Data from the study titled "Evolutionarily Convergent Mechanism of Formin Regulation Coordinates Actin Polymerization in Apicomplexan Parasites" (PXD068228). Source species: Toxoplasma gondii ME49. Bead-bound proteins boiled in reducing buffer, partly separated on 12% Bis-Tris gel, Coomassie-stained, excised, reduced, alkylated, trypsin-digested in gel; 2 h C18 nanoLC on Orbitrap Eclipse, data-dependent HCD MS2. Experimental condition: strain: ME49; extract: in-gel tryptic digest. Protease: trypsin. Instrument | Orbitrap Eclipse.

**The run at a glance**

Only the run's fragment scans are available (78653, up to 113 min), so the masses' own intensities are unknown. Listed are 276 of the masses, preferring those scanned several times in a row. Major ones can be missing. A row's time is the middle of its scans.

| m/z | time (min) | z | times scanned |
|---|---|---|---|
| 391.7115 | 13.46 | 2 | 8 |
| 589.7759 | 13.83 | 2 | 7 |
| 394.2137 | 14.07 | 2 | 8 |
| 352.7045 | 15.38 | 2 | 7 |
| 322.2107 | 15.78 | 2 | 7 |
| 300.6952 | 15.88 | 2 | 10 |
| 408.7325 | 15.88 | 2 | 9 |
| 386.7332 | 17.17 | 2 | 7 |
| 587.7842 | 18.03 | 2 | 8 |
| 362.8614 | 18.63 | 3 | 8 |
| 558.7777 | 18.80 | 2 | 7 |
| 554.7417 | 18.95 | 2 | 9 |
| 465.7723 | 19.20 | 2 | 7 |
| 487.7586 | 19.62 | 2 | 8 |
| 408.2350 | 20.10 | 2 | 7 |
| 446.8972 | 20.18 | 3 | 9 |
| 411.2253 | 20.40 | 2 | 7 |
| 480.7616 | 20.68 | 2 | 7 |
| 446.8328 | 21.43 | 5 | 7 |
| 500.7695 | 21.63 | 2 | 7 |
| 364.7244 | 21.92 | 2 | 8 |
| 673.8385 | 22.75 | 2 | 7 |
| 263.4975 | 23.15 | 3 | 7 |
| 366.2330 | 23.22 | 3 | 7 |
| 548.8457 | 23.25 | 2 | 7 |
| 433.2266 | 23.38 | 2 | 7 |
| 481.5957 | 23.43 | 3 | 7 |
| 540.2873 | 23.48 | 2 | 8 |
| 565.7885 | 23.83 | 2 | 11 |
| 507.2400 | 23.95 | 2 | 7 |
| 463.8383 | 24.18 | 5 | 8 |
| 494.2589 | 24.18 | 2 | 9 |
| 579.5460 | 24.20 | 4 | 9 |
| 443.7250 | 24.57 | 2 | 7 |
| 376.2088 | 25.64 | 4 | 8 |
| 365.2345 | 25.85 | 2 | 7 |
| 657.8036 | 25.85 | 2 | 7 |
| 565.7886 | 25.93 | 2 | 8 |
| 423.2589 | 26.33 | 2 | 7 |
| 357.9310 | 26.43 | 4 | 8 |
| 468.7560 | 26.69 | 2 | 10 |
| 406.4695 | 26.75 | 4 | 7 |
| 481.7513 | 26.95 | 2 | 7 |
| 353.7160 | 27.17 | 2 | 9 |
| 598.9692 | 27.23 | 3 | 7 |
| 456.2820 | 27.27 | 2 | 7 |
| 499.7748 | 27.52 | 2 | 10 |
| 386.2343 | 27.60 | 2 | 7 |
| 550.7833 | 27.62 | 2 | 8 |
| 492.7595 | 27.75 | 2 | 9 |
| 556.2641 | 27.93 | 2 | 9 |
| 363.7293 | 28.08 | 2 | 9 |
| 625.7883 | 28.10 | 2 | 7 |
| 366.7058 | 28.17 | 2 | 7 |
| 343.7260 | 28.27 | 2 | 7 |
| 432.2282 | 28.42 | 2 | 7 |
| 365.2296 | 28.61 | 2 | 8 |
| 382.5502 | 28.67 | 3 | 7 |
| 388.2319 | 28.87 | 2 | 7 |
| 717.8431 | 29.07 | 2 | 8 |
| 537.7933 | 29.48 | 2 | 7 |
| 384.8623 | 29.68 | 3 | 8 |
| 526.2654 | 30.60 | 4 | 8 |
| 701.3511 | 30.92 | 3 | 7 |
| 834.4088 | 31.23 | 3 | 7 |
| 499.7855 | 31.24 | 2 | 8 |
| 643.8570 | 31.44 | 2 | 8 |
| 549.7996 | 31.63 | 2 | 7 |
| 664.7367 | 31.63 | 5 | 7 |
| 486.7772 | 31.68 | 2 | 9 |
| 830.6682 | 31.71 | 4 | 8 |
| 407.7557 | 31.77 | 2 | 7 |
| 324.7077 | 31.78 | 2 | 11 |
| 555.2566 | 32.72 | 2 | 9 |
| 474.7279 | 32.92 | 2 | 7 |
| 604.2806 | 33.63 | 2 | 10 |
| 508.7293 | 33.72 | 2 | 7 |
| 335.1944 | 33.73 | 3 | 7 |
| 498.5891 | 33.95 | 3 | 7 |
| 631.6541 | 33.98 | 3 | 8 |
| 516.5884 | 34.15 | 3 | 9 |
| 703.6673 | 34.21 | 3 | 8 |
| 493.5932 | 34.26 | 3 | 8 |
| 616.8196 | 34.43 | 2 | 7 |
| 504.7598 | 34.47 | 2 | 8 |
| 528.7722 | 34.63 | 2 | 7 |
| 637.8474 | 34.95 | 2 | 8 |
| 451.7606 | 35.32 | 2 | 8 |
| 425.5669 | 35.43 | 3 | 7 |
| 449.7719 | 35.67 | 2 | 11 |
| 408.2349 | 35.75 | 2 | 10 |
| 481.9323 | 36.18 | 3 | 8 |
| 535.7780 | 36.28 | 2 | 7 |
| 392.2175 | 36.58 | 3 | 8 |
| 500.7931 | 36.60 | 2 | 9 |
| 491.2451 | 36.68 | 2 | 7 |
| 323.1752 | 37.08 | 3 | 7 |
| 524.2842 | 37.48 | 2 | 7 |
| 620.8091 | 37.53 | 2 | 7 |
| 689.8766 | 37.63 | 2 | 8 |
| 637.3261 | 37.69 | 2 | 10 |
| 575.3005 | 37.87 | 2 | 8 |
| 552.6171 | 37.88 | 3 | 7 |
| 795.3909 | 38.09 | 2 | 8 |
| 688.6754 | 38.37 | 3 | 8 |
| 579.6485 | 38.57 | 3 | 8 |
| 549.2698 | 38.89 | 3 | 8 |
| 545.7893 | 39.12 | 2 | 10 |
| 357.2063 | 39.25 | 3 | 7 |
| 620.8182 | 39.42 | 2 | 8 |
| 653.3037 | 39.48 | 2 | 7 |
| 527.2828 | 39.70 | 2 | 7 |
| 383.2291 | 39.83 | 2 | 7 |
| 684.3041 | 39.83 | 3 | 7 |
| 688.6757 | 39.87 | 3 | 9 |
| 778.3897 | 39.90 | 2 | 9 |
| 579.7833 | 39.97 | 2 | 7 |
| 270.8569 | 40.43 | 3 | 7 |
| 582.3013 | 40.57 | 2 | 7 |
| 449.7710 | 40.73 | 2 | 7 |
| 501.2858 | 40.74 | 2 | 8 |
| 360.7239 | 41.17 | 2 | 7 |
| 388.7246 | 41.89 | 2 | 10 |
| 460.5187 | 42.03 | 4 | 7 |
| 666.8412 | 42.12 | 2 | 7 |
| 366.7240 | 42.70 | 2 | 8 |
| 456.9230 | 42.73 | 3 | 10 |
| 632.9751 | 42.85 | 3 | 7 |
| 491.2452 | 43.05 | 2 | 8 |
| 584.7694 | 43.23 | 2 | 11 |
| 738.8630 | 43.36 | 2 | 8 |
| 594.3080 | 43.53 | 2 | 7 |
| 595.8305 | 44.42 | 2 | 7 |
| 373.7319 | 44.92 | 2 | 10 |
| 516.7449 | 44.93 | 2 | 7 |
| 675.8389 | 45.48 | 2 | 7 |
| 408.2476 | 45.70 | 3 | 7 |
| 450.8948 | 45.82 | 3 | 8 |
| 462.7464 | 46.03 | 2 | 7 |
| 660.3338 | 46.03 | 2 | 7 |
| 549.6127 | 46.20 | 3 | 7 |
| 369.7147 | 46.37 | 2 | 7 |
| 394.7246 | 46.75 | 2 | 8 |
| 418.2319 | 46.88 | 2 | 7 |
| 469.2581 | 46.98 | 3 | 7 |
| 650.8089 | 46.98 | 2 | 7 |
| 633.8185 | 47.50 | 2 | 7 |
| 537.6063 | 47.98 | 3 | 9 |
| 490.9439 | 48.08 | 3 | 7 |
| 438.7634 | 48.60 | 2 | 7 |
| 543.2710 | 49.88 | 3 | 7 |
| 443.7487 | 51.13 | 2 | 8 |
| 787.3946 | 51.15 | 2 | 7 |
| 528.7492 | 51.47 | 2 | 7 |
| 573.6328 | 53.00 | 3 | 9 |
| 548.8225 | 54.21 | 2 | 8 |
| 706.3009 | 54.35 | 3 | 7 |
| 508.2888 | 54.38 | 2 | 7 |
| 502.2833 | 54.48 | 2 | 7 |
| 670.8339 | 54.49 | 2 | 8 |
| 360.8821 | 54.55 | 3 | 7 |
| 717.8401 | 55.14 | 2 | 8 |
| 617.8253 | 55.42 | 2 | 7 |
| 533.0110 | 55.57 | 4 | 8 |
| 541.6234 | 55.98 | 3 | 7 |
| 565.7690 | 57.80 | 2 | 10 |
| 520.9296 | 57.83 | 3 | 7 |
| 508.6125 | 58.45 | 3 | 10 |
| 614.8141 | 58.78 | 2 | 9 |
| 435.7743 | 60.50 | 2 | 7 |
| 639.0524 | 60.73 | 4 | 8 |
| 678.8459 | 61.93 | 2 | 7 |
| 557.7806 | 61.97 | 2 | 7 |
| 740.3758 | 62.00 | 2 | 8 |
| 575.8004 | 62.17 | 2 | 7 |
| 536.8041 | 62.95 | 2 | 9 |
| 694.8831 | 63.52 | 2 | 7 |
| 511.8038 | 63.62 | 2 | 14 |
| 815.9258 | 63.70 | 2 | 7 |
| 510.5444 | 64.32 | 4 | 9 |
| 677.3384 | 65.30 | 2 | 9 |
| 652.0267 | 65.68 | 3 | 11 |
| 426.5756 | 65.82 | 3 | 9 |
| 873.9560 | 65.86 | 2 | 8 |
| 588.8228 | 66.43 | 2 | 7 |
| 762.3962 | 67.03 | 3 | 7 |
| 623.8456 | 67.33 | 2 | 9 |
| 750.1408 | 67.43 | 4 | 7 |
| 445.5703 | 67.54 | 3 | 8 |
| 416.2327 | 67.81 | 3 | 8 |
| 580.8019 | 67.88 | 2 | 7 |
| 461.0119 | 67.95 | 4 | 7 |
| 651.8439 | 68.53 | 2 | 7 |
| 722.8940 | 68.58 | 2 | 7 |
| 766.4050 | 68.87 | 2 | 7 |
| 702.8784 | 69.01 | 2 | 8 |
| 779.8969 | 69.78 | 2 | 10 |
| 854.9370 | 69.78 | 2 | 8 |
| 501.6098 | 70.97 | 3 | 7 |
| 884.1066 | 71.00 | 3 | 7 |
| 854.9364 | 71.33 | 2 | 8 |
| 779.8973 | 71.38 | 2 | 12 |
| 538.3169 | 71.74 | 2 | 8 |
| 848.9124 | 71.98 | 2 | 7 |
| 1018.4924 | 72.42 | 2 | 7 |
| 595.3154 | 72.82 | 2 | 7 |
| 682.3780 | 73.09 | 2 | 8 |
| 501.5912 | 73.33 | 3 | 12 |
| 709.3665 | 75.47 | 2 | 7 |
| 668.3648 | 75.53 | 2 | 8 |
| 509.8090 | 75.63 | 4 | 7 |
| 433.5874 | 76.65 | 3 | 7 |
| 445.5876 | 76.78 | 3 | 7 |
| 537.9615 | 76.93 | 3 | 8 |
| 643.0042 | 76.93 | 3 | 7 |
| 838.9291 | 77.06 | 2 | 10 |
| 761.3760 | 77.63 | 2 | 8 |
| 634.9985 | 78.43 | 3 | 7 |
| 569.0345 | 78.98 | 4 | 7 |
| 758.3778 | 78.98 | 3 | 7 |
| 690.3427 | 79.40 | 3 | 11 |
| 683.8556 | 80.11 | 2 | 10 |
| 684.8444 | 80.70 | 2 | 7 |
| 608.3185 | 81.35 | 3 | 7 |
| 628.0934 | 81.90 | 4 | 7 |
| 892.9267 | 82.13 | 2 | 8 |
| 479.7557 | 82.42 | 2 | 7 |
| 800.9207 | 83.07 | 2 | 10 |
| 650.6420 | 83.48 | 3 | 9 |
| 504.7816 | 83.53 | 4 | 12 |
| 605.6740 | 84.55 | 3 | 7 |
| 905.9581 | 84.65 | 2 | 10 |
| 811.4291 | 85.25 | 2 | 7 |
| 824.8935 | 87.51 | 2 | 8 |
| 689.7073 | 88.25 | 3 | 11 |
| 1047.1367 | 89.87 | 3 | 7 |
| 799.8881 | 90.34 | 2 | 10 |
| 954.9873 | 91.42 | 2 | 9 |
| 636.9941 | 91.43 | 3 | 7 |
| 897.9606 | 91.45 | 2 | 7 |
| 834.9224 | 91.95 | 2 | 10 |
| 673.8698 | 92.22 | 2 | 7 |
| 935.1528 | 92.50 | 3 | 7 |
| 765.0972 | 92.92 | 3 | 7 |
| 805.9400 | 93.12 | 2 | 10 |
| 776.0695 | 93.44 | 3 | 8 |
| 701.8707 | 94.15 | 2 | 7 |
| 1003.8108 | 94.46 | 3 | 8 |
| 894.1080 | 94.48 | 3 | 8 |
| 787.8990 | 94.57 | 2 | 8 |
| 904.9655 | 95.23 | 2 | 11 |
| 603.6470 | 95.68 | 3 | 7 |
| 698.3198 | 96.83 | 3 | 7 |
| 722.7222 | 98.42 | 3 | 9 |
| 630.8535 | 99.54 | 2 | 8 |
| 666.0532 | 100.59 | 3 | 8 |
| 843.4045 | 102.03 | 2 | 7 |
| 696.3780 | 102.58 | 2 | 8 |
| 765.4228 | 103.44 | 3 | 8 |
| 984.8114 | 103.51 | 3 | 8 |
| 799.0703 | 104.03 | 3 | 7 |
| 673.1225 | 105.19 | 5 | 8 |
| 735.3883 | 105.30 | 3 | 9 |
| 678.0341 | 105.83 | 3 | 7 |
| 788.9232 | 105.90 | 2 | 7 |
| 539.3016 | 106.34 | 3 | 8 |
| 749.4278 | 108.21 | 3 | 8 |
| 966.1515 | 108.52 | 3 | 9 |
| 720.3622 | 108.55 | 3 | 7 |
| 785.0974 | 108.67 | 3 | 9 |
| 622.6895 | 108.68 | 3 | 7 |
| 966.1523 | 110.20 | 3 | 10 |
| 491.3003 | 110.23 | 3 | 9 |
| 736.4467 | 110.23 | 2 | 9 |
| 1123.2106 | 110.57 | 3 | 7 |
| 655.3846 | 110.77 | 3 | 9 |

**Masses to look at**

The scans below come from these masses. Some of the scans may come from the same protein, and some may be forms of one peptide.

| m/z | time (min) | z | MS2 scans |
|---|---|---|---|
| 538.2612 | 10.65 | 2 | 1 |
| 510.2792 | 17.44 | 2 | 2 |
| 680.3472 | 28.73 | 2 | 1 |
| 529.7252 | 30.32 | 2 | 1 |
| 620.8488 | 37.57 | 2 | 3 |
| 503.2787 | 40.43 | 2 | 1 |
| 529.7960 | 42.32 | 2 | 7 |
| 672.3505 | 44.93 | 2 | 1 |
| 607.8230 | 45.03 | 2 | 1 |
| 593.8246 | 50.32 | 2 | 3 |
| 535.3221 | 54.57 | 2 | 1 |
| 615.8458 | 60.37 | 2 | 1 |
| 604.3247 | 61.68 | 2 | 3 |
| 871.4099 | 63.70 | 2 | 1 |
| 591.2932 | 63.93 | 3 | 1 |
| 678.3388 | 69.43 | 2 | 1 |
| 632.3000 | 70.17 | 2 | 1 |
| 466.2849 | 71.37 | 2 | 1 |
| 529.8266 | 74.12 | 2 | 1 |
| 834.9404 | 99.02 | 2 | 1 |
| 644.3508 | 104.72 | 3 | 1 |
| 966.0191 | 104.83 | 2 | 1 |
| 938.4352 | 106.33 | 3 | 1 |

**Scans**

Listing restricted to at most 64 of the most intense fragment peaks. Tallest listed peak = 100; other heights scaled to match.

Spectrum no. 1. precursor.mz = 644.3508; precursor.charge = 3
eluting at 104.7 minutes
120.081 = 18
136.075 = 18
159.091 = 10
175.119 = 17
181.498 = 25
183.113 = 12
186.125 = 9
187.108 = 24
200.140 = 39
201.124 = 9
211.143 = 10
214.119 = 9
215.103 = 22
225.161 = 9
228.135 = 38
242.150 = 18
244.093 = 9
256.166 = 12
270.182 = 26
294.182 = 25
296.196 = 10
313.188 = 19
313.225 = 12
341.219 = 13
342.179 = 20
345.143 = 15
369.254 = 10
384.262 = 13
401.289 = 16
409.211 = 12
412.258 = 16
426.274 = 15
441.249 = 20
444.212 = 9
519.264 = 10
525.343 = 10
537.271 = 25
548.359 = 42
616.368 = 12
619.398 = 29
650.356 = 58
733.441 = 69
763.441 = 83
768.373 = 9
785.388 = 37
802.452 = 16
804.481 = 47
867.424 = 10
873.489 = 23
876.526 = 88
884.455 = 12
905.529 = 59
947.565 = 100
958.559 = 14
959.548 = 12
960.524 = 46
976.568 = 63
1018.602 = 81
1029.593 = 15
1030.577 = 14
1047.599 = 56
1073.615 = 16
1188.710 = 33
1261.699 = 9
Top hit: NLNVTQDVAATANAFLLR (almost certain, 99%)
Protein: Chorein N-terminal domain-containing protein (TGME49_291180, S8F0C5)
Peak assignments:
mz,ion
175.119,y1
401.289,y3
548.359,y4
619.398,y5
733.441,y6
804.481,y7
905.529,y8
976.568,y9
1047.599,y10
1261.699,y12
228.135,b2
342.179,b3
441.249,b4
785.388,b7
884.455,b8
384.262,y3-NH3
958.559,y9-H2O
959.548,y9-NH3
1029.593,y10-H2O
1030.577,y10-NH3
867.424,b8-NH3
200.140,a2
183.113,int VT-H2O
186.125,int NV-CO
187.108,int DV-CO
201.124,int VT
214.119,int NV
215.103,int DV
242.150,int VAA
244.093,int QD
345.143,int TQD
444.212,int VTQD
120.081,immonium F

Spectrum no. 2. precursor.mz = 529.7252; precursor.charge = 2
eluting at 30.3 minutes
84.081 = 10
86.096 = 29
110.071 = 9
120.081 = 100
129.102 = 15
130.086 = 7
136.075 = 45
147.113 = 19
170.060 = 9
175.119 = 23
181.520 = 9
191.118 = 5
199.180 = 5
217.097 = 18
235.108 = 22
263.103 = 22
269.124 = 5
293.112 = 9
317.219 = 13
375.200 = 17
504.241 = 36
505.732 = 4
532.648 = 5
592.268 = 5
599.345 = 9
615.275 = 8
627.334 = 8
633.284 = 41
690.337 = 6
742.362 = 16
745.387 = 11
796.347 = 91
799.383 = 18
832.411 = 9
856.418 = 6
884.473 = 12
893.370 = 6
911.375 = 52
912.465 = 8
Top hit: FDYEEAER (almost certain, 99%)
Protein: Chorein N-terminal domain-containing protein (TGME49_291180, S8F0C5)
Peak assignments:
mz,ion
175.119,y1
375.200,y3
504.241,y4
633.284,y5
796.347,y6
911.375,y7
263.103,b2
615.275,y5-H2O
893.370,y7-H2O
235.108,a2
293.112,int YE
120.081,immonium F
136.075,immonium Y

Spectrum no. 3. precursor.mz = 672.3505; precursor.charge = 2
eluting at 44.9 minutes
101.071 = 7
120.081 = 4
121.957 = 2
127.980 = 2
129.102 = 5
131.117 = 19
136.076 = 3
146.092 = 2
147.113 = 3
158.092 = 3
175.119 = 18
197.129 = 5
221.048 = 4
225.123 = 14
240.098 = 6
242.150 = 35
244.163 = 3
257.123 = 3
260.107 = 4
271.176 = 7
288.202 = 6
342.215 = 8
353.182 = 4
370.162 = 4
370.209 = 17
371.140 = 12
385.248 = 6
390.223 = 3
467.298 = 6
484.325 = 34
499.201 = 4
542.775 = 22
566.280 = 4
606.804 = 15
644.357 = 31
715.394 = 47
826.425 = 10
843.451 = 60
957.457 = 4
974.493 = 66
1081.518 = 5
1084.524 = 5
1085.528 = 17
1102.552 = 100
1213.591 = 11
Top hit: LQQMQAC[Carbamidomethyl]PVLR (almost certain, 99%)
Protein: Chorein N-terminal domain-containing protein (TGME49_291180, S8F0C5)
Peak assignments:
mz,ion
175.119,y1
288.202,y2
484.325,y4
644.357,y5
715.394,y6
843.451,y7
974.493,y8
1102.552,y9
242.150,b2
370.209,b3
158.092,y1-NH3
271.176,y2-NH3
467.298,y4-NH3
826.425,y7-NH3
1085.528,y9-NH3
1213.591,y10-NH3
225.123,b2-NH3
353.182,b3-NH3
342.215,a3
197.129,int PV
257.123,int QQ
260.107,int QM
101.071,immonium Q

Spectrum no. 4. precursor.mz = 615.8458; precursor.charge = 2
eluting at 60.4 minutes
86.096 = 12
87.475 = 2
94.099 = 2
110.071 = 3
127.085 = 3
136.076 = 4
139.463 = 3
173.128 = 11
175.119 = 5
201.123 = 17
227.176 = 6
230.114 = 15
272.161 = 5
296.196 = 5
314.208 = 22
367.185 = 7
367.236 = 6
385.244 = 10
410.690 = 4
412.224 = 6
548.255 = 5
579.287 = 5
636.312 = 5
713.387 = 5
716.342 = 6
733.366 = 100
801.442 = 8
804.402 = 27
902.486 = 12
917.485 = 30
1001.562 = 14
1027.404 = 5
Top hit: SLILAPGPSGYR (almost certain, 99%)
Protein: Chorein N-terminal domain-containing protein (TGME49_291180, S8F0C5)
Peak assignments:
mz,ion
175.119,y1
579.287,y5
636.312,y6
733.366,y7
367.185,y7++
804.402,y8
917.485,y9
201.123,b2
314.208,b3
716.342,y7-NH3
296.196,b3-H2O
173.128,a2
227.176,int LI
86.096,immonium L/I
136.076,immonium Y

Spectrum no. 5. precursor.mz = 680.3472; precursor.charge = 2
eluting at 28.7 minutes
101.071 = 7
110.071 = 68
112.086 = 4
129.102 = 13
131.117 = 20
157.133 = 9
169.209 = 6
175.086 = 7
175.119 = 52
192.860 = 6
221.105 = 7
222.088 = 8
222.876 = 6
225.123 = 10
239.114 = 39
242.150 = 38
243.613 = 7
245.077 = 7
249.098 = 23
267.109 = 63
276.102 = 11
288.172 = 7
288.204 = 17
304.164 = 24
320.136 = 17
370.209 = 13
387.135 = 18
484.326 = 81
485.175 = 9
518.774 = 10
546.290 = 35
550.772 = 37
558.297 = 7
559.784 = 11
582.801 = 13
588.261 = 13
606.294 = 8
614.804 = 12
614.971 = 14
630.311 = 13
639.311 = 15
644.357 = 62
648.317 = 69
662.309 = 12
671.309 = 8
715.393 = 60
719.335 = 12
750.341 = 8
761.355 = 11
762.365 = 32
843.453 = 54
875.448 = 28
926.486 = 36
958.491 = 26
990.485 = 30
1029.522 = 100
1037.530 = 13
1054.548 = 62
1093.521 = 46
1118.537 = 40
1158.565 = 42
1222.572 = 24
Compared with scan 3, the neutral mass is about 15.99 Da heavier. Shared peaks include scan 3's b2, b3, y1, y2, y4, y5, y6 and y7. Moved by the same mass: scan 3's y8 to 990.485, y9 to 1118.537.
Top hit: LQQM[Oxidation]QAC[Carbamidomethyl]PVLR (almost certain, 99%)
Protein: Chorein N-terminal domain-containing protein (TGME49_291180, S8F0C5)
Peak assignments:
mz,ion
175.119,y1
288.204,y2
484.326,y4
644.357,y5
715.393,y6
843.453,y7
990.485,y8
1118.537,y9
242.150,b2
370.209,b3
926.486,y8-CH4SO
1054.548,y9-CH4SO
225.123,b2-NH3
101.071,immonium Q
112.086,immonium R-NH3

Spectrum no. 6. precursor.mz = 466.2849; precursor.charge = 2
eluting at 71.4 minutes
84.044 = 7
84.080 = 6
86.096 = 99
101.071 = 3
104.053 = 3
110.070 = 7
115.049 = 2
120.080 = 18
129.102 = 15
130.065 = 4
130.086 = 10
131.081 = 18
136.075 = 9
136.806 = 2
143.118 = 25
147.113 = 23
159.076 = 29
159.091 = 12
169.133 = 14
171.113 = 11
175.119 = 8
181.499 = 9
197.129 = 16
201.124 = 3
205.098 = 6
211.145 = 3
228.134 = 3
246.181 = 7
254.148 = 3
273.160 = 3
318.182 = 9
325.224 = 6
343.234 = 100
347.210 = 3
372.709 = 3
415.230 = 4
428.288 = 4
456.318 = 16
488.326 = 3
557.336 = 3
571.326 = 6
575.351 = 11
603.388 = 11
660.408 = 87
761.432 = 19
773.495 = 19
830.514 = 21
Top hit: TGLGFLPVK (almost certain, 99%)
Protein: Chorein N-terminal domain-containing protein (TGME49_291180, S8F0C5)
Peak assignments:
mz,ion
147.113,y1
246.181,y2
343.234,y3
456.318,y4
603.388,y5
660.408,y6
773.495,y7
830.514,y8
159.076,b2
129.102,y1-H2O
130.086,y1-NH3
325.224,y3-H2O
254.148,b3-H2O
571.326,b6-H2O
131.081,a2
143.118,int GL-CO
169.133,int PV-CO
171.113,int GL
197.129,int PV
205.098,int GF
211.145,int LP
228.134,int GLG
318.182,int LGF
84.080,immonium K-NH3
86.096,immonium L/I
120.080,immonium F

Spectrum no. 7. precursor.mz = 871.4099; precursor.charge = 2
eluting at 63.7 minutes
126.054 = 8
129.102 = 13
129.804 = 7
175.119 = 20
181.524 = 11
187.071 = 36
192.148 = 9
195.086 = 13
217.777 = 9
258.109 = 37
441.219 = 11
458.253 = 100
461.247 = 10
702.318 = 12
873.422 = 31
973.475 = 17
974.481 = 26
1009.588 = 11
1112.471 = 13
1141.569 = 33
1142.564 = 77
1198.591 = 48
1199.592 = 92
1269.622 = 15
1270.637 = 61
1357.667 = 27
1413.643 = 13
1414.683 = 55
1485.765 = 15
Top hit: GEAAGSAGPATGIEDPWR (almost certain, 99%)
Protein: Chorein N-terminal domain-containing protein (TGME49_291180, S8F0C5)
Peak assignments:
mz,ion
175.119,y1
458.253,y3
702.318,y5
973.475,y8
1141.569,y10
1198.591,y11
1269.622,y12
187.071,b2
258.109,b3
441.219,y3-NH3

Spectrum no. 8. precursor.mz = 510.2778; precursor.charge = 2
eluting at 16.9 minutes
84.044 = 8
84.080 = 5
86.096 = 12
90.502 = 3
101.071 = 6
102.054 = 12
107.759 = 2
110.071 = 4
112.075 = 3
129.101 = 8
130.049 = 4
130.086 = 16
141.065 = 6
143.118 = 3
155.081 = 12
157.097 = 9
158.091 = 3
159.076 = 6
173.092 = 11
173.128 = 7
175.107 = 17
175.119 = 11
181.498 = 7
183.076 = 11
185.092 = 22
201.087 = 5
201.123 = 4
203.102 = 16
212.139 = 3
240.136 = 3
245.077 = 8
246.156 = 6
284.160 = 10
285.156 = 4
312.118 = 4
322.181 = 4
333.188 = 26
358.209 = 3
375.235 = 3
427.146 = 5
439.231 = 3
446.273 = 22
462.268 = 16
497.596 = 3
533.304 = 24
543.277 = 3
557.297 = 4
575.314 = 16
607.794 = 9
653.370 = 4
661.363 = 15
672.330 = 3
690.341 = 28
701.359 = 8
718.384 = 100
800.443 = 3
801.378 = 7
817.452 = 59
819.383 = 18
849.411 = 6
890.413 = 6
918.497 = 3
Top hit: TTVGQASSIR (almost certain, 99%)
Protein: Chorein N-terminal domain-containing protein (TGME49_291180, S8F0C5)
Peak assignments:
mz,ion
175.119,y1
375.235,y3
462.268,y4
533.304,y5
661.363,y6
718.384,y7
817.452,y8
918.497,y9
203.102,b2
158.091,y1-NH3
358.209,y3-NH3
322.181,y6-H2O++
701.359,y7-NH3
185.092,b2-H2O
284.160,b3-H2O
175.107,a2
129.101,int VG-CO
141.065,int AS-H2O
157.097,int VG
159.076,int AS
173.128,int TV-CO
201.123,int TV
285.156,int VGQ
84.044,immonium Q-NH3
86.096,immonium L/I
101.071,immonium Q

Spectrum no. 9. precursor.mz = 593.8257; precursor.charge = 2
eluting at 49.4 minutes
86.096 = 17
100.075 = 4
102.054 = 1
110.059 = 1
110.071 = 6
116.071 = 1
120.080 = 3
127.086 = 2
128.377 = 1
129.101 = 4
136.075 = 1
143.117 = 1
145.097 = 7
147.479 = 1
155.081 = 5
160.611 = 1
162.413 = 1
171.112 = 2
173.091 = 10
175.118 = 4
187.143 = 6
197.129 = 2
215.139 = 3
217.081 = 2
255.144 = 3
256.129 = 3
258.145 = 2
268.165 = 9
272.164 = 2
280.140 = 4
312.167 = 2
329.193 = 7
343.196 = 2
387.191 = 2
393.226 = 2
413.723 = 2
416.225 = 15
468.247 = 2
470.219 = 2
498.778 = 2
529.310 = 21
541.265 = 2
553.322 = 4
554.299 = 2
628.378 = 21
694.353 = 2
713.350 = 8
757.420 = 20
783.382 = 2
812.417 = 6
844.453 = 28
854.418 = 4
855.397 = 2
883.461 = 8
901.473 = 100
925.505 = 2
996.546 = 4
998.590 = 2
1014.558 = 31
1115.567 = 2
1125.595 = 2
Top hit: ATLGSEVLSGPR (almost certain, 99%)
Protein: Chorein N-terminal domain-containing protein (TGME49_291180, S8F0C5)
Peak assignments:
mz,ion
175.118,y1
329.193,y3
416.225,y4
529.310,y5
628.378,y6
757.420,y7
844.453,y8
901.473,y9
1014.558,y10
173.091,b2
343.196,b4
255.144,y2-NH3
312.167,y3-NH3
413.723,y8-H2O++
883.461,y9-H2O
996.546,y10-H2O
498.778,y10-H2O++
155.081,b2-H2O
268.165,b3-H2O
541.265,b6-H2O
145.097,a2
143.117,int LG-CO
171.112,int LG
187.143,int TL-CO
197.129,int TL-H2O
215.139,int TL
217.081,int SE
258.145,int LGS
86.096,immonium L/I
102.054,immonium E

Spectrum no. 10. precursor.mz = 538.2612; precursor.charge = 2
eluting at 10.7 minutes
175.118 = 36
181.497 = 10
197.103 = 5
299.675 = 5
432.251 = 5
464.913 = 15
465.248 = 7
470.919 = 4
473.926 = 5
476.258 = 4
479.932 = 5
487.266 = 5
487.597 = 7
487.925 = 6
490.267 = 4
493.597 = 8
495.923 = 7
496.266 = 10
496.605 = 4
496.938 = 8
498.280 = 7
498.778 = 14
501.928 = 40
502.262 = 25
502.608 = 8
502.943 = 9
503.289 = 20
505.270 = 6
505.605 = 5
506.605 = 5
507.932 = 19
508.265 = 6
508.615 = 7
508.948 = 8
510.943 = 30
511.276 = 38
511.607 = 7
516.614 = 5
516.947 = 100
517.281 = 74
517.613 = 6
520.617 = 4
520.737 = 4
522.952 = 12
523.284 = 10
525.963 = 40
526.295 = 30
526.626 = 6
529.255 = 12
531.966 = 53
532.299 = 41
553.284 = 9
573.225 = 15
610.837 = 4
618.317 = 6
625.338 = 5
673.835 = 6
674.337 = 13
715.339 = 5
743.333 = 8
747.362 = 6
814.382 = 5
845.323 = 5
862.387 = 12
Top hit: GRDEDAVASR (highly likely, 90%)
Protein: Chorein N-terminal domain-containing protein (TGME49_291180, S8F0C5)
Peak assignments:
mz,ion
175.118,y1
432.251,y4
503.289,y5
618.317,y6
747.362,y7
862.387,y8
573.225,b5
743.333,b7
197.103,b2-NH3
715.339,a7
529.255,precursor-H2O++

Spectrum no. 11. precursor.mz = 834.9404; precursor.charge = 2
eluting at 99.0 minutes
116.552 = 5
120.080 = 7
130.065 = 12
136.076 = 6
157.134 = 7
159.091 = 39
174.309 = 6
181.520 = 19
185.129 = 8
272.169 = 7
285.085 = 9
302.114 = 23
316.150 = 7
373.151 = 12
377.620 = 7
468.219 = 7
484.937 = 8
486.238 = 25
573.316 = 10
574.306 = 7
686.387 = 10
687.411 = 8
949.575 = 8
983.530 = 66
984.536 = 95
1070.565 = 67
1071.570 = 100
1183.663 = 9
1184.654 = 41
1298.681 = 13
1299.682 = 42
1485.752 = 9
Top hit: LAWDISPAEIGPFPR (almost certain, 99%)
Protein: Chorein N-terminal domain-containing protein (TGME49_291180, S8F0C5)
Peak assignments:
mz,ion
272.169,y2
573.316,y5
686.387,y6
983.530,y9
1070.565,y10
1183.663,y11
1298.681,y12
185.129,b2
486.238,b4
468.219,b4-H2O
157.134,a2
316.150,int DIS
373.151,int AWD
120.080,immonium F
159.091,immonium W

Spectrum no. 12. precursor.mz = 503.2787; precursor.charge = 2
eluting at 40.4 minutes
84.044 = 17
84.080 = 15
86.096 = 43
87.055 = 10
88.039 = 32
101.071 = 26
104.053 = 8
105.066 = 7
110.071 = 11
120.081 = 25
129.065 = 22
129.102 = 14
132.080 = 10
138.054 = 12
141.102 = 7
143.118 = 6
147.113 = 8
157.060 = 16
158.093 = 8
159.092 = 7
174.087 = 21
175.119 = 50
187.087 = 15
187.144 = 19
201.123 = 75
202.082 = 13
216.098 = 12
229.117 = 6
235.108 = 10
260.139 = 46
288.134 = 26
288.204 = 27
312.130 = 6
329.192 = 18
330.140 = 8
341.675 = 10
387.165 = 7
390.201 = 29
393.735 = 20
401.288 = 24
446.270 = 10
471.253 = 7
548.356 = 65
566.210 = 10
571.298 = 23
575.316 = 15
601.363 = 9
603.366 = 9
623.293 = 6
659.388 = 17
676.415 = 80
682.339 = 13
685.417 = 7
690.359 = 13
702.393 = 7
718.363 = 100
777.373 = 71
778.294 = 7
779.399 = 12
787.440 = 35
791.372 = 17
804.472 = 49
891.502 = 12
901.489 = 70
Top hit: NSQQFLLR (almost certain, 99%)
Protein: Chorein N-terminal domain-containing protein (TGME49_291180, S8F0C5)
Peak assignments:
mz,ion
175.119,y1
288.204,y2
401.288,y3
548.356,y4
676.415,y5
804.472,y6
891.502,y7
202.082,b2
330.140,b3
158.093,y1-NH3
659.388,y5-NH3
787.440,y6-NH3
312.130,b3-H2O
87.055,a1
174.087,a2
216.098,int SQ
84.044,immonium Q-NH3
86.096,immonium L/I
101.071,immonium Q
120.081,immonium F

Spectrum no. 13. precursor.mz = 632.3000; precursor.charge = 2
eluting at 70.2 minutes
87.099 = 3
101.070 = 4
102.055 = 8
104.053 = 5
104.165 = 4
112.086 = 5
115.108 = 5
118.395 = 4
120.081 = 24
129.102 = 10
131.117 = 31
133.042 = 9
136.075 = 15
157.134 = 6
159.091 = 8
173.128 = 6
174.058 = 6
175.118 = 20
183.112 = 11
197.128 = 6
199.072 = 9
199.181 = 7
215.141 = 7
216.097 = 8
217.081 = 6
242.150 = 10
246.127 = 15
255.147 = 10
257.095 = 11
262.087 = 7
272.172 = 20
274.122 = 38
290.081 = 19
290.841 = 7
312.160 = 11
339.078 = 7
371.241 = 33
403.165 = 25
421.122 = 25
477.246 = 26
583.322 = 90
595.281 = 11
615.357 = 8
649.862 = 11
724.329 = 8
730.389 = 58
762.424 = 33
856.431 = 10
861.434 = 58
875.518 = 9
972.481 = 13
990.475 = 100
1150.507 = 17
Top hit: LC[Carbamidomethyl]EMFPDVPR (almost certain, 99%)
Protein: Chorein N-terminal domain-containing protein (TGME49_291180, S8F0C5)
Peak assignments:
mz,ion
175.118,y1
272.172,y2
371.241,y3
583.322,y5
730.389,y6
861.434,y7
990.475,y8
1150.507,y9
274.122,b2
403.165,b3
255.147,y2-NH3
246.127,a2
197.128,int VP
262.087,int C[Carbamidomethyl]E-CO
290.081,int C[Carbamidomethyl]E
421.122,int C[Carbamidomethyl]EM
102.055,immonium E
104.053,immonium M
112.086,immonium R-NH3
120.081,immonium F
133.042,immonium C(cam)

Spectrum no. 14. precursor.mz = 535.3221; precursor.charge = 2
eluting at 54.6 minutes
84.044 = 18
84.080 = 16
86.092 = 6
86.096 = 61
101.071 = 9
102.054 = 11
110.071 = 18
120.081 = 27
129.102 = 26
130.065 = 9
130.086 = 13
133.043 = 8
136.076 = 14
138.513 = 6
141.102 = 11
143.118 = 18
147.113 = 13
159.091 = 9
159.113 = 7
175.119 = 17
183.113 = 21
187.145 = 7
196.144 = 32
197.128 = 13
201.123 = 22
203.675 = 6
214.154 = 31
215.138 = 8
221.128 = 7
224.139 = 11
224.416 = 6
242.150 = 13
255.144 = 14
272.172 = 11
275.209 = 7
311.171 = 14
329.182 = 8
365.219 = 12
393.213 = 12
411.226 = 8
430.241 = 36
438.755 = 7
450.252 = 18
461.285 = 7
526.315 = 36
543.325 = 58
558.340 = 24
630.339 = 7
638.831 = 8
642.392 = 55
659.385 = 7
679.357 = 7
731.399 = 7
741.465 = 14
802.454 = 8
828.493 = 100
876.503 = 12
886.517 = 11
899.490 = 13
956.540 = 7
Top hit: QLSVVISAPR (almost certain, 99%)
Protein: Chorein N-terminal domain-containing protein (TGME49_291180, S8F0C5)
Peak assignments:
mz,ion
175.119,y1
272.172,y2
430.241,y4
543.325,y5
642.392,y6
741.465,y7
828.493,y8
242.150,b2
329.182,b3
255.144,y2-NH3
224.139,b2-H2O
311.171,b3-H2O
411.226,b4-NH3
101.071,a1
214.154,a2
526.315,precursor-H2O++
183.113,int LS-H2O
201.123,int LS
84.044,immonium Q-NH3
86.096,immonium L/I

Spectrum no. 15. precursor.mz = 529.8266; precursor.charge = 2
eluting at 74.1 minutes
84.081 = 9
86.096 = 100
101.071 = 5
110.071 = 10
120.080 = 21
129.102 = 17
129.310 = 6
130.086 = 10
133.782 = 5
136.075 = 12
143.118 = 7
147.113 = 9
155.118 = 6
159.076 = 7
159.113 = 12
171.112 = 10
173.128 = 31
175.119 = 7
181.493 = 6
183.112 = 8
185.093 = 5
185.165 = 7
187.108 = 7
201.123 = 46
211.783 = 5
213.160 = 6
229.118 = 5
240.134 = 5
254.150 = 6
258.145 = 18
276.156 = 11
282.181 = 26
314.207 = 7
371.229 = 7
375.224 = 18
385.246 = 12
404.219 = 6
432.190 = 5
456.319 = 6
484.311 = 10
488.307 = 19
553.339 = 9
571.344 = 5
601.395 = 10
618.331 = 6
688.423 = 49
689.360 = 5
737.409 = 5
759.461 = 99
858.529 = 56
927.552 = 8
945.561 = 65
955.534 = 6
Top hit: LSVASILVEK (almost certain, 99%)
Protein: Chorein N-terminal domain-containing protein (TGME49_291180, S8F0C5)
Peak assignments:
mz,ion
147.113,y1
276.156,y2
375.224,y3
488.307,y4
601.395,y5
688.423,y6
759.461,y7
858.529,y8
945.561,y9
201.123,b2
371.229,b4
571.344,b6
129.102,y1-H2O
130.086,y1-NH3
258.145,y2-H2O
927.552,y9-H2O
183.112,b2-H2O
282.181,b3-H2O
553.339,b6-H2O
173.128,a2
143.118,int VA-CO
159.076,int AS
159.113,int SV-CO
171.112,int VA
185.165,int LV-CO
187.108,int SV
213.160,int LV
229.118,int VE
314.207,int SIL
385.246,int ASIL
84.081,immonium K-NH3
86.096,immonium L/I

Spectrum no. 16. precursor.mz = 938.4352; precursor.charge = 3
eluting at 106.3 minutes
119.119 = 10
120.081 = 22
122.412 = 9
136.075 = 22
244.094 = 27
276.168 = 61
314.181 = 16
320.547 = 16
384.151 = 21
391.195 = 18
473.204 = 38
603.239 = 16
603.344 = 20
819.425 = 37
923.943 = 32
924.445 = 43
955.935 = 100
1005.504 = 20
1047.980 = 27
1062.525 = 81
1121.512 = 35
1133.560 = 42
Top hit: NESAAVFPSPPDM[Oxidation]SSFAGWTDLVDTR (highly likely, 90%)
Protein: Chorein N-terminal domain-containing protein (TGME49_291180, S8F0C5)
Peak assignments:
mz,ion
276.168,y2
391.195,y3
603.344,y5
819.425,y7
1005.504,y8
1062.525,y9
1133.560,y10
955.935,y17++
1047.980,y19++
1121.512,y20++
244.094,b2
473.204,b5
923.943,y17-CH4SO++
384.151,b4-H2O
120.081,immonium F
924.445,y17-CH4SO++ isotope

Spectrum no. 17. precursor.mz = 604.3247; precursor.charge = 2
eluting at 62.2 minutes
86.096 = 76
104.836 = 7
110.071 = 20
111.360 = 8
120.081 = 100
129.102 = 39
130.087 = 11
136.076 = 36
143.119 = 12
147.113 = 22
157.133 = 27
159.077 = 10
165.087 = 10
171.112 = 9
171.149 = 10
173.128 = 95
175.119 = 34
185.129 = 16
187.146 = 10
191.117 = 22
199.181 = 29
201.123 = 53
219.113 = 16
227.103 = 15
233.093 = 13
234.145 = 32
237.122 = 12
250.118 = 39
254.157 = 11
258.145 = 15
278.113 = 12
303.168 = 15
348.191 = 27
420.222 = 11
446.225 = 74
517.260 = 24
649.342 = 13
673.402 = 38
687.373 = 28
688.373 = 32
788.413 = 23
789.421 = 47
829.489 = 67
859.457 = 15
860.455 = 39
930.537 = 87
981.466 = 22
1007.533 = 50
Top hit: SLFATGLAPDSK with an M+1 precursor (almost certain, 99%)
Protein: Chorein N-terminal domain-containing protein (TGME49_291180, S8F0C5)
Peak assignments:
mz,ion
147.113,y1
234.145,y2
446.225,y4
517.260,y5
687.373,y7
788.413,y8
859.457,y9
201.123,b2
348.191,b3
129.102,y1-H2O
130.087,y1-NH3
173.128,a2
143.119,int GL-CO
157.133,int LA-CO
159.077,int TG
171.112,int GL
185.129,int LA
191.117,int FA-CO
219.113,int FA
86.096,immonium L/I
120.081,immonium F
688.373,y7 isotope
789.421,y8 isotope
860.455,y9 isotope

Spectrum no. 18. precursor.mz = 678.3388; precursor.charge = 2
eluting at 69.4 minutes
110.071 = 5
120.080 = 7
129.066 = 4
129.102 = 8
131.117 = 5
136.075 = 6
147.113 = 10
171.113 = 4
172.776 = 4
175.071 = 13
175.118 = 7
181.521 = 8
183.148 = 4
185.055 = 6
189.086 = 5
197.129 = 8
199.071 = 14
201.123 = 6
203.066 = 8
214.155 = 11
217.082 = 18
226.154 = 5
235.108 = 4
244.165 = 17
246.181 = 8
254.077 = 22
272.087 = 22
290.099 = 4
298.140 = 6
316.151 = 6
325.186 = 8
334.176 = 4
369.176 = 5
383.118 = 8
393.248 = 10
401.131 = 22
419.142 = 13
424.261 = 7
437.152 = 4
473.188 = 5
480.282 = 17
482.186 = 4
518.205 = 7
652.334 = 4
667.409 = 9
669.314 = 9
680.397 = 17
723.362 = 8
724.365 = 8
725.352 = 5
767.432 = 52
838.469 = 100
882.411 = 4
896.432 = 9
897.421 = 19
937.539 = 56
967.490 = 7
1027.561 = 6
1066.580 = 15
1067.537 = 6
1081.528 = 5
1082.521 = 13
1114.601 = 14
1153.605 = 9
Top hit: DSSEVASSLSFVK (almost certain, 99%)
Protein: Chorein N-terminal domain-containing protein (TGME49_291180, S8F0C5)
Peak assignments:
mz,ion
147.113,y1
246.181,y2
393.248,y3
480.282,y4
680.397,y6
767.432,y7
838.469,y8
937.539,y9
1066.580,y10
1153.605,y11
203.066,b2
290.099,b3
419.142,b4
518.205,b5
129.102,y1-H2O
185.055,b2-H2O
272.087,b3-H2O
401.131,b4-H2O
175.071,a2
171.113,int VA
189.086,int SE-CO
199.071,int SE-H2O
201.123,int SL
217.082,int SE
235.108,int SF
298.140,int SEV-H2O
316.151,int SEV
334.176,int SFV
120.080,immonium F

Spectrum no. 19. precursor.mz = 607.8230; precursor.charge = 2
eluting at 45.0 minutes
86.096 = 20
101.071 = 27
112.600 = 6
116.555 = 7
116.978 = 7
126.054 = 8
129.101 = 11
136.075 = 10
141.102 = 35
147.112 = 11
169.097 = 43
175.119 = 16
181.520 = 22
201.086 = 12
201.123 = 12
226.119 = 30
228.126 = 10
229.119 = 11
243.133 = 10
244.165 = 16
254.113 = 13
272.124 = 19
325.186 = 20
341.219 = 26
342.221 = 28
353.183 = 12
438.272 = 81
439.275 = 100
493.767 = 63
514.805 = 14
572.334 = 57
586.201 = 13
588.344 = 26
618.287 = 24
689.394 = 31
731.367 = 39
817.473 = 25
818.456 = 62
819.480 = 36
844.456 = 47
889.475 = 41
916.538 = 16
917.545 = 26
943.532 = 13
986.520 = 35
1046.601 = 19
Top hit: IDPAETGGVLSR (highly likely, 90%)
Protein: Chorein N-terminal domain-containing protein (TGME49_291180, S8F0C5)
Peak assignments:
mz,ion
175.119,y1
588.344,y6
689.394,y7
889.475,y9
986.520,y10
493.767,y10++
229.119,b2
201.123,a2
86.096,immonium L/I

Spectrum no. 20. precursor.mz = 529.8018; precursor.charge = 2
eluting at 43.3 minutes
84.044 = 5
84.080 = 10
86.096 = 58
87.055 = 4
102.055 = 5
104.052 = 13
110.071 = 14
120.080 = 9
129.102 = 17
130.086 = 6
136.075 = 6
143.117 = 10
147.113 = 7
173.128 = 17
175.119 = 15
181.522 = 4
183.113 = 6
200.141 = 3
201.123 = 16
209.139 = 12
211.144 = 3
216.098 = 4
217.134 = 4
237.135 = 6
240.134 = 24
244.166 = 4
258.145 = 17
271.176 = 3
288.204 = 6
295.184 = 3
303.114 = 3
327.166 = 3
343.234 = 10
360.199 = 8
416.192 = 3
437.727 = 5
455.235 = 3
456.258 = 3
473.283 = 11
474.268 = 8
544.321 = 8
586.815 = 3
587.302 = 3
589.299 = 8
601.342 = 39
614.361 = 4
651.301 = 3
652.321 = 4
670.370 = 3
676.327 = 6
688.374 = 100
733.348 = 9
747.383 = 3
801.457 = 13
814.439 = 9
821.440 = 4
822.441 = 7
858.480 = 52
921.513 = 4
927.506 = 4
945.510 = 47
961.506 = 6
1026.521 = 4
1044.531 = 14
Top hit: LSGLSGALGQR (almost certain, 99%)
Protein: Chorein N-terminal domain-containing protein (TGME49_291180, S8F0C5)
Peak assignments:
mz,ion
175.119,y1
360.199,y3
473.283,y4
544.321,y5
601.342,y6
688.374,y7
801.457,y8
858.480,y9
945.510,y10
201.123,b2
258.145,b3
456.258,y4-NH3
927.506,y10-H2O
183.113,b2-H2O
240.134,b3-H2O
173.128,a2
216.098,int SGA
84.044,immonium Q-NH3
86.096,immonium L/I

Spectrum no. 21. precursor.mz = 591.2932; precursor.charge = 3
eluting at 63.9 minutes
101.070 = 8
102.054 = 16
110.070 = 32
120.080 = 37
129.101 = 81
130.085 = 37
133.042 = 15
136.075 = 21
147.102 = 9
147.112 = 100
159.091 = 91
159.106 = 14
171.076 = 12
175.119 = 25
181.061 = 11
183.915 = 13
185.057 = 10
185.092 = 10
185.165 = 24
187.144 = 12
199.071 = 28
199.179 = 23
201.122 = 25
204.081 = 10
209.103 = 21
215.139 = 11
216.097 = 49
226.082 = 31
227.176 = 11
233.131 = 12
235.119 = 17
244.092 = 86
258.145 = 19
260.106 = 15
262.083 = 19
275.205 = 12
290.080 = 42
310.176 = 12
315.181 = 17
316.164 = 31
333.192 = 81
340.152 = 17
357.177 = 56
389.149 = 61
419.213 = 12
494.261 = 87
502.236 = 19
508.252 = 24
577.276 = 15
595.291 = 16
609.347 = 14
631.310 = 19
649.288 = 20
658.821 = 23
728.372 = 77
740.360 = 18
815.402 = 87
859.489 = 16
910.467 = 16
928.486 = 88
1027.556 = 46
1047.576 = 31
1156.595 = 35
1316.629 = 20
Top hit: NELVC[Carbamidomethyl]EVLSPHPSYK (almost certain, 99%)
Protein: Chorein N-terminal domain-containing protein (TGME49_291180, S8F0C5)
Peak assignments:
mz,ion
147.112,y1
310.176,y2
494.261,y4
316.164,y5++
728.372,y6
815.402,y7
928.486,y8
1027.556,y9
1156.595,y10
1316.629,y11
658.821,y11++
244.092,b2
357.177,b3
129.101,y1-H2O
130.085,y1-NH3
226.082,b2-H2O
340.152,b3-NH3
216.097,a2
185.092,int SP
201.122,int LS
235.119,int PH
260.106,int VC[Carbamidomethyl]
262.083,int C[Carbamidomethyl]E-CO
290.080,int C[Carbamidomethyl]E
389.149,int VC[Carbamidomethyl]E
502.236,int ELVC[Carbamidomethyl]
102.054,immonium E
110.070,immonium H
133.042,immonium C(cam)
136.075,immonium Y

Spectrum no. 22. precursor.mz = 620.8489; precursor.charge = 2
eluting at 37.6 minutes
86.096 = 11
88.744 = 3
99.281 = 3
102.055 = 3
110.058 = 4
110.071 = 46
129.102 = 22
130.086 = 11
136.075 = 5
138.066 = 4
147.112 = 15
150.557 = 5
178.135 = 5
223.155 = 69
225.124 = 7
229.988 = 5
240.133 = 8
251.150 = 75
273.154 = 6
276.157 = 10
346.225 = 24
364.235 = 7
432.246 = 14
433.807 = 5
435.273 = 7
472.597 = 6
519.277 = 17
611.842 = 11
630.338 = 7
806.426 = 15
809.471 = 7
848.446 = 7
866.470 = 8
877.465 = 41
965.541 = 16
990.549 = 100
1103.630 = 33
Top hit: HLLASSLSGVEK (almost certain, 99%)
Protein: Chorein N-terminal domain-containing protein (TGME49_291180, S8F0C5)
Peak assignments:
mz,ion
147.112,y1
276.157,y2
432.246,y4
519.277,y5
806.426,y8
877.465,y9
990.549,y10
1103.630,y11
251.150,b2
364.235,b3
435.273,b4
866.470,b9
965.541,b10
129.102,y1-H2O
130.086,y1-NH3
346.225,b3-H2O
223.155,a2
611.842,precursor-H2O++
86.096,immonium L/I
102.055,immonium E
110.071,immonium H

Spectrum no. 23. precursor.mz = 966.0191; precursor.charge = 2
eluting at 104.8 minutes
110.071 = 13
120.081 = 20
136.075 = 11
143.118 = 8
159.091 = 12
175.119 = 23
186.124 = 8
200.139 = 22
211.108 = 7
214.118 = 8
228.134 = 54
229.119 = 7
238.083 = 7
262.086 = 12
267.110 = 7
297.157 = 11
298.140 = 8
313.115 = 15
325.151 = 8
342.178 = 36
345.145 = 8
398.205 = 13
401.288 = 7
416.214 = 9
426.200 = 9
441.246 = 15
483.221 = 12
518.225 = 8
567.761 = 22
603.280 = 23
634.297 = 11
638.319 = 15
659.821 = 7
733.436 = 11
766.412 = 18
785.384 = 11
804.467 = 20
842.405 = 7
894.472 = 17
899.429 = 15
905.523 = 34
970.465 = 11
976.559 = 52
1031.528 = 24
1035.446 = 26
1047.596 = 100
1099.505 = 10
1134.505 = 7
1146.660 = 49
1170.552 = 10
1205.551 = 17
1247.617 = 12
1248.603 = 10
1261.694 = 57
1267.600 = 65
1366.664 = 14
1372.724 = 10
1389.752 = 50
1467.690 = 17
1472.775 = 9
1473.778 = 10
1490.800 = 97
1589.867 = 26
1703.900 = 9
The same neutral mass as scan 1, in a different charge state and at about the same time. Recurring here: scan 1's y1, y3, y6, y7, y8, y9, y10 and y12.
Top hit: NLNVTQDVAATANAFLLR (almost certain, 99%)
Protein: Chorein N-terminal domain-containing protein (TGME49_291180, S8F0C5)
Peak assignments:
mz,ion
175.119,y1
401.288,y3
733.436,y6
804.467,y7
905.523,y8
976.559,y9
1047.596,y10
1146.660,y11
1261.694,y12
1389.752,y13
1490.800,y14
1589.867,y15
1703.900,y16
228.134,b2
342.178,b3
441.246,b4
785.384,b7
1372.724,y13-NH3
1472.775,y14-H2O
1473.778,y14-NH3
211.108,b2-NH3
325.151,b3-NH3
1366.664,b14-NH3
200.139,a2
186.124,int NV-CO
214.118,int NV
120.081,immonium F
Another precursor seems to contribute: NM[Oxidation]ITGTSQADVALLVVPAEAGGFEGAFSK (3+, m/z 966.15): b2 262.086, y6 638.319, y8 842.405, y9 899.429, y10 970.465, b10 1035.446, y11 1099.505, b11 1134.505, y12 1170.552, b12 1205.551, y13 1267.600

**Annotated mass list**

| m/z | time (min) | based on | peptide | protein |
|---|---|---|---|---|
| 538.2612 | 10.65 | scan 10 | GRDEDAVASR | Chorein N-terminal domain-containing protein (S8F0C5) |
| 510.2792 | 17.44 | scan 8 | TTVGQASSIR | Chorein N-terminal domain-containing protein (S8F0C5) |
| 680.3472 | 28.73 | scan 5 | LQQM[Oxidation]QAC[Carbamidomethyl]PVLR | Chorein N-terminal domain-containing protein (S8F0C5) |
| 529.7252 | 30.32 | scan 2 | FDYEEAER | Chorein N-terminal domain-containing protein (S8F0C5) |
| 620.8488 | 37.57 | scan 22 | HLLASSLSGVEK | Chorein N-terminal domain-containing protein (S8F0C5) |
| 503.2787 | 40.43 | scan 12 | NSQQFLLR | Chorein N-terminal domain-containing protein (S8F0C5) |
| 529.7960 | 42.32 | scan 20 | LSGLSGALGQR | Chorein N-terminal domain-containing protein (S8F0C5) |
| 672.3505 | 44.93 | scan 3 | LQQMQAC[Carbamidomethyl]PVLR | Chorein N-terminal domain-containing protein (S8F0C5) |
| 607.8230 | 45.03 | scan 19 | IDPAETGGVLSR | Chorein N-terminal domain-containing protein (S8F0C5) |
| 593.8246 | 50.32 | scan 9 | ATLGSEVLSGPR | Chorein N-terminal domain-containing protein (S8F0C5) |
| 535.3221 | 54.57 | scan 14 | QLSVVISAPR | Chorein N-terminal domain-containing protein (S8F0C5) |
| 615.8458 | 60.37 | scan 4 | SLILAPGPSGYR | Chorein N-terminal domain-containing protein (S8F0C5) |
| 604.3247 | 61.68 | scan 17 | SLFATGLAPDSK with an M+1 precursor | Chorein N-terminal domain-containing protein (S8F0C5) |
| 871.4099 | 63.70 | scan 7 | GEAAGSAGPATGIEDPWR | Chorein N-terminal domain-containing protein (S8F0C5) |
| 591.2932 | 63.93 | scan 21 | NELVC[Carbamidomethyl]EVLSPHPSYK | Chorein N-terminal domain-containing protein (S8F0C5) |
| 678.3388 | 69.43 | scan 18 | DSSEVASSLSFVK | Chorein N-terminal domain-containing protein (S8F0C5) |
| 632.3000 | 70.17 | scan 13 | LC[Carbamidomethyl]EMFPDVPR | Chorein N-terminal domain-containing protein (S8F0C5) |
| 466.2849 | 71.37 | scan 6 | TGLGFLPVK | Chorein N-terminal domain-containing protein (S8F0C5) |
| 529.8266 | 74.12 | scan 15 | LSVASILVEK | Chorein N-terminal domain-containing protein (S8F0C5) |
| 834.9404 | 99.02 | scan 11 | LAWDISPAEIGPFPR | Chorein N-terminal domain-containing protein (S8F0C5) |
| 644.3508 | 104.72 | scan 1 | NLNVTQDVAATANAFLLR | Chorein N-terminal domain-containing protein (S8F0C5) |
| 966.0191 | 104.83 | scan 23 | NLNVTQDVAATANAFLLR | Chorein N-terminal domain-containing protein (S8F0C5) |
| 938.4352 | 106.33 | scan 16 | NESAAVFPSPPDM[Oxidation]SSFAGWTDLVDTR | Chorein N-terminal domain-containing protein (S8F0C5) |

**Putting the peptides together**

- Scans 1, 2, 3, 4, 5, 6, 7, 8, 9, 10, 11, 12, 13, 14, 15, 16, 17, 18, 19, 20, 21, 22 and 23: 21 peptides of Chorein N-terminal domain-containing protein (TGME49_291180, S8F0C5). These scans cover residues 2926-2943, 2976-2983, 3029-3046, 3136-3147, 3337-3346, 3352-3369, 3403-3417, 3655-3675, 3698-3709, 3745-3756, 3786-3800, 3935-3944, 4042-4067, 4184-4206, 4275-4287, 4290-4299, 4305-4313 and 4396-4407 of its 5354 residues.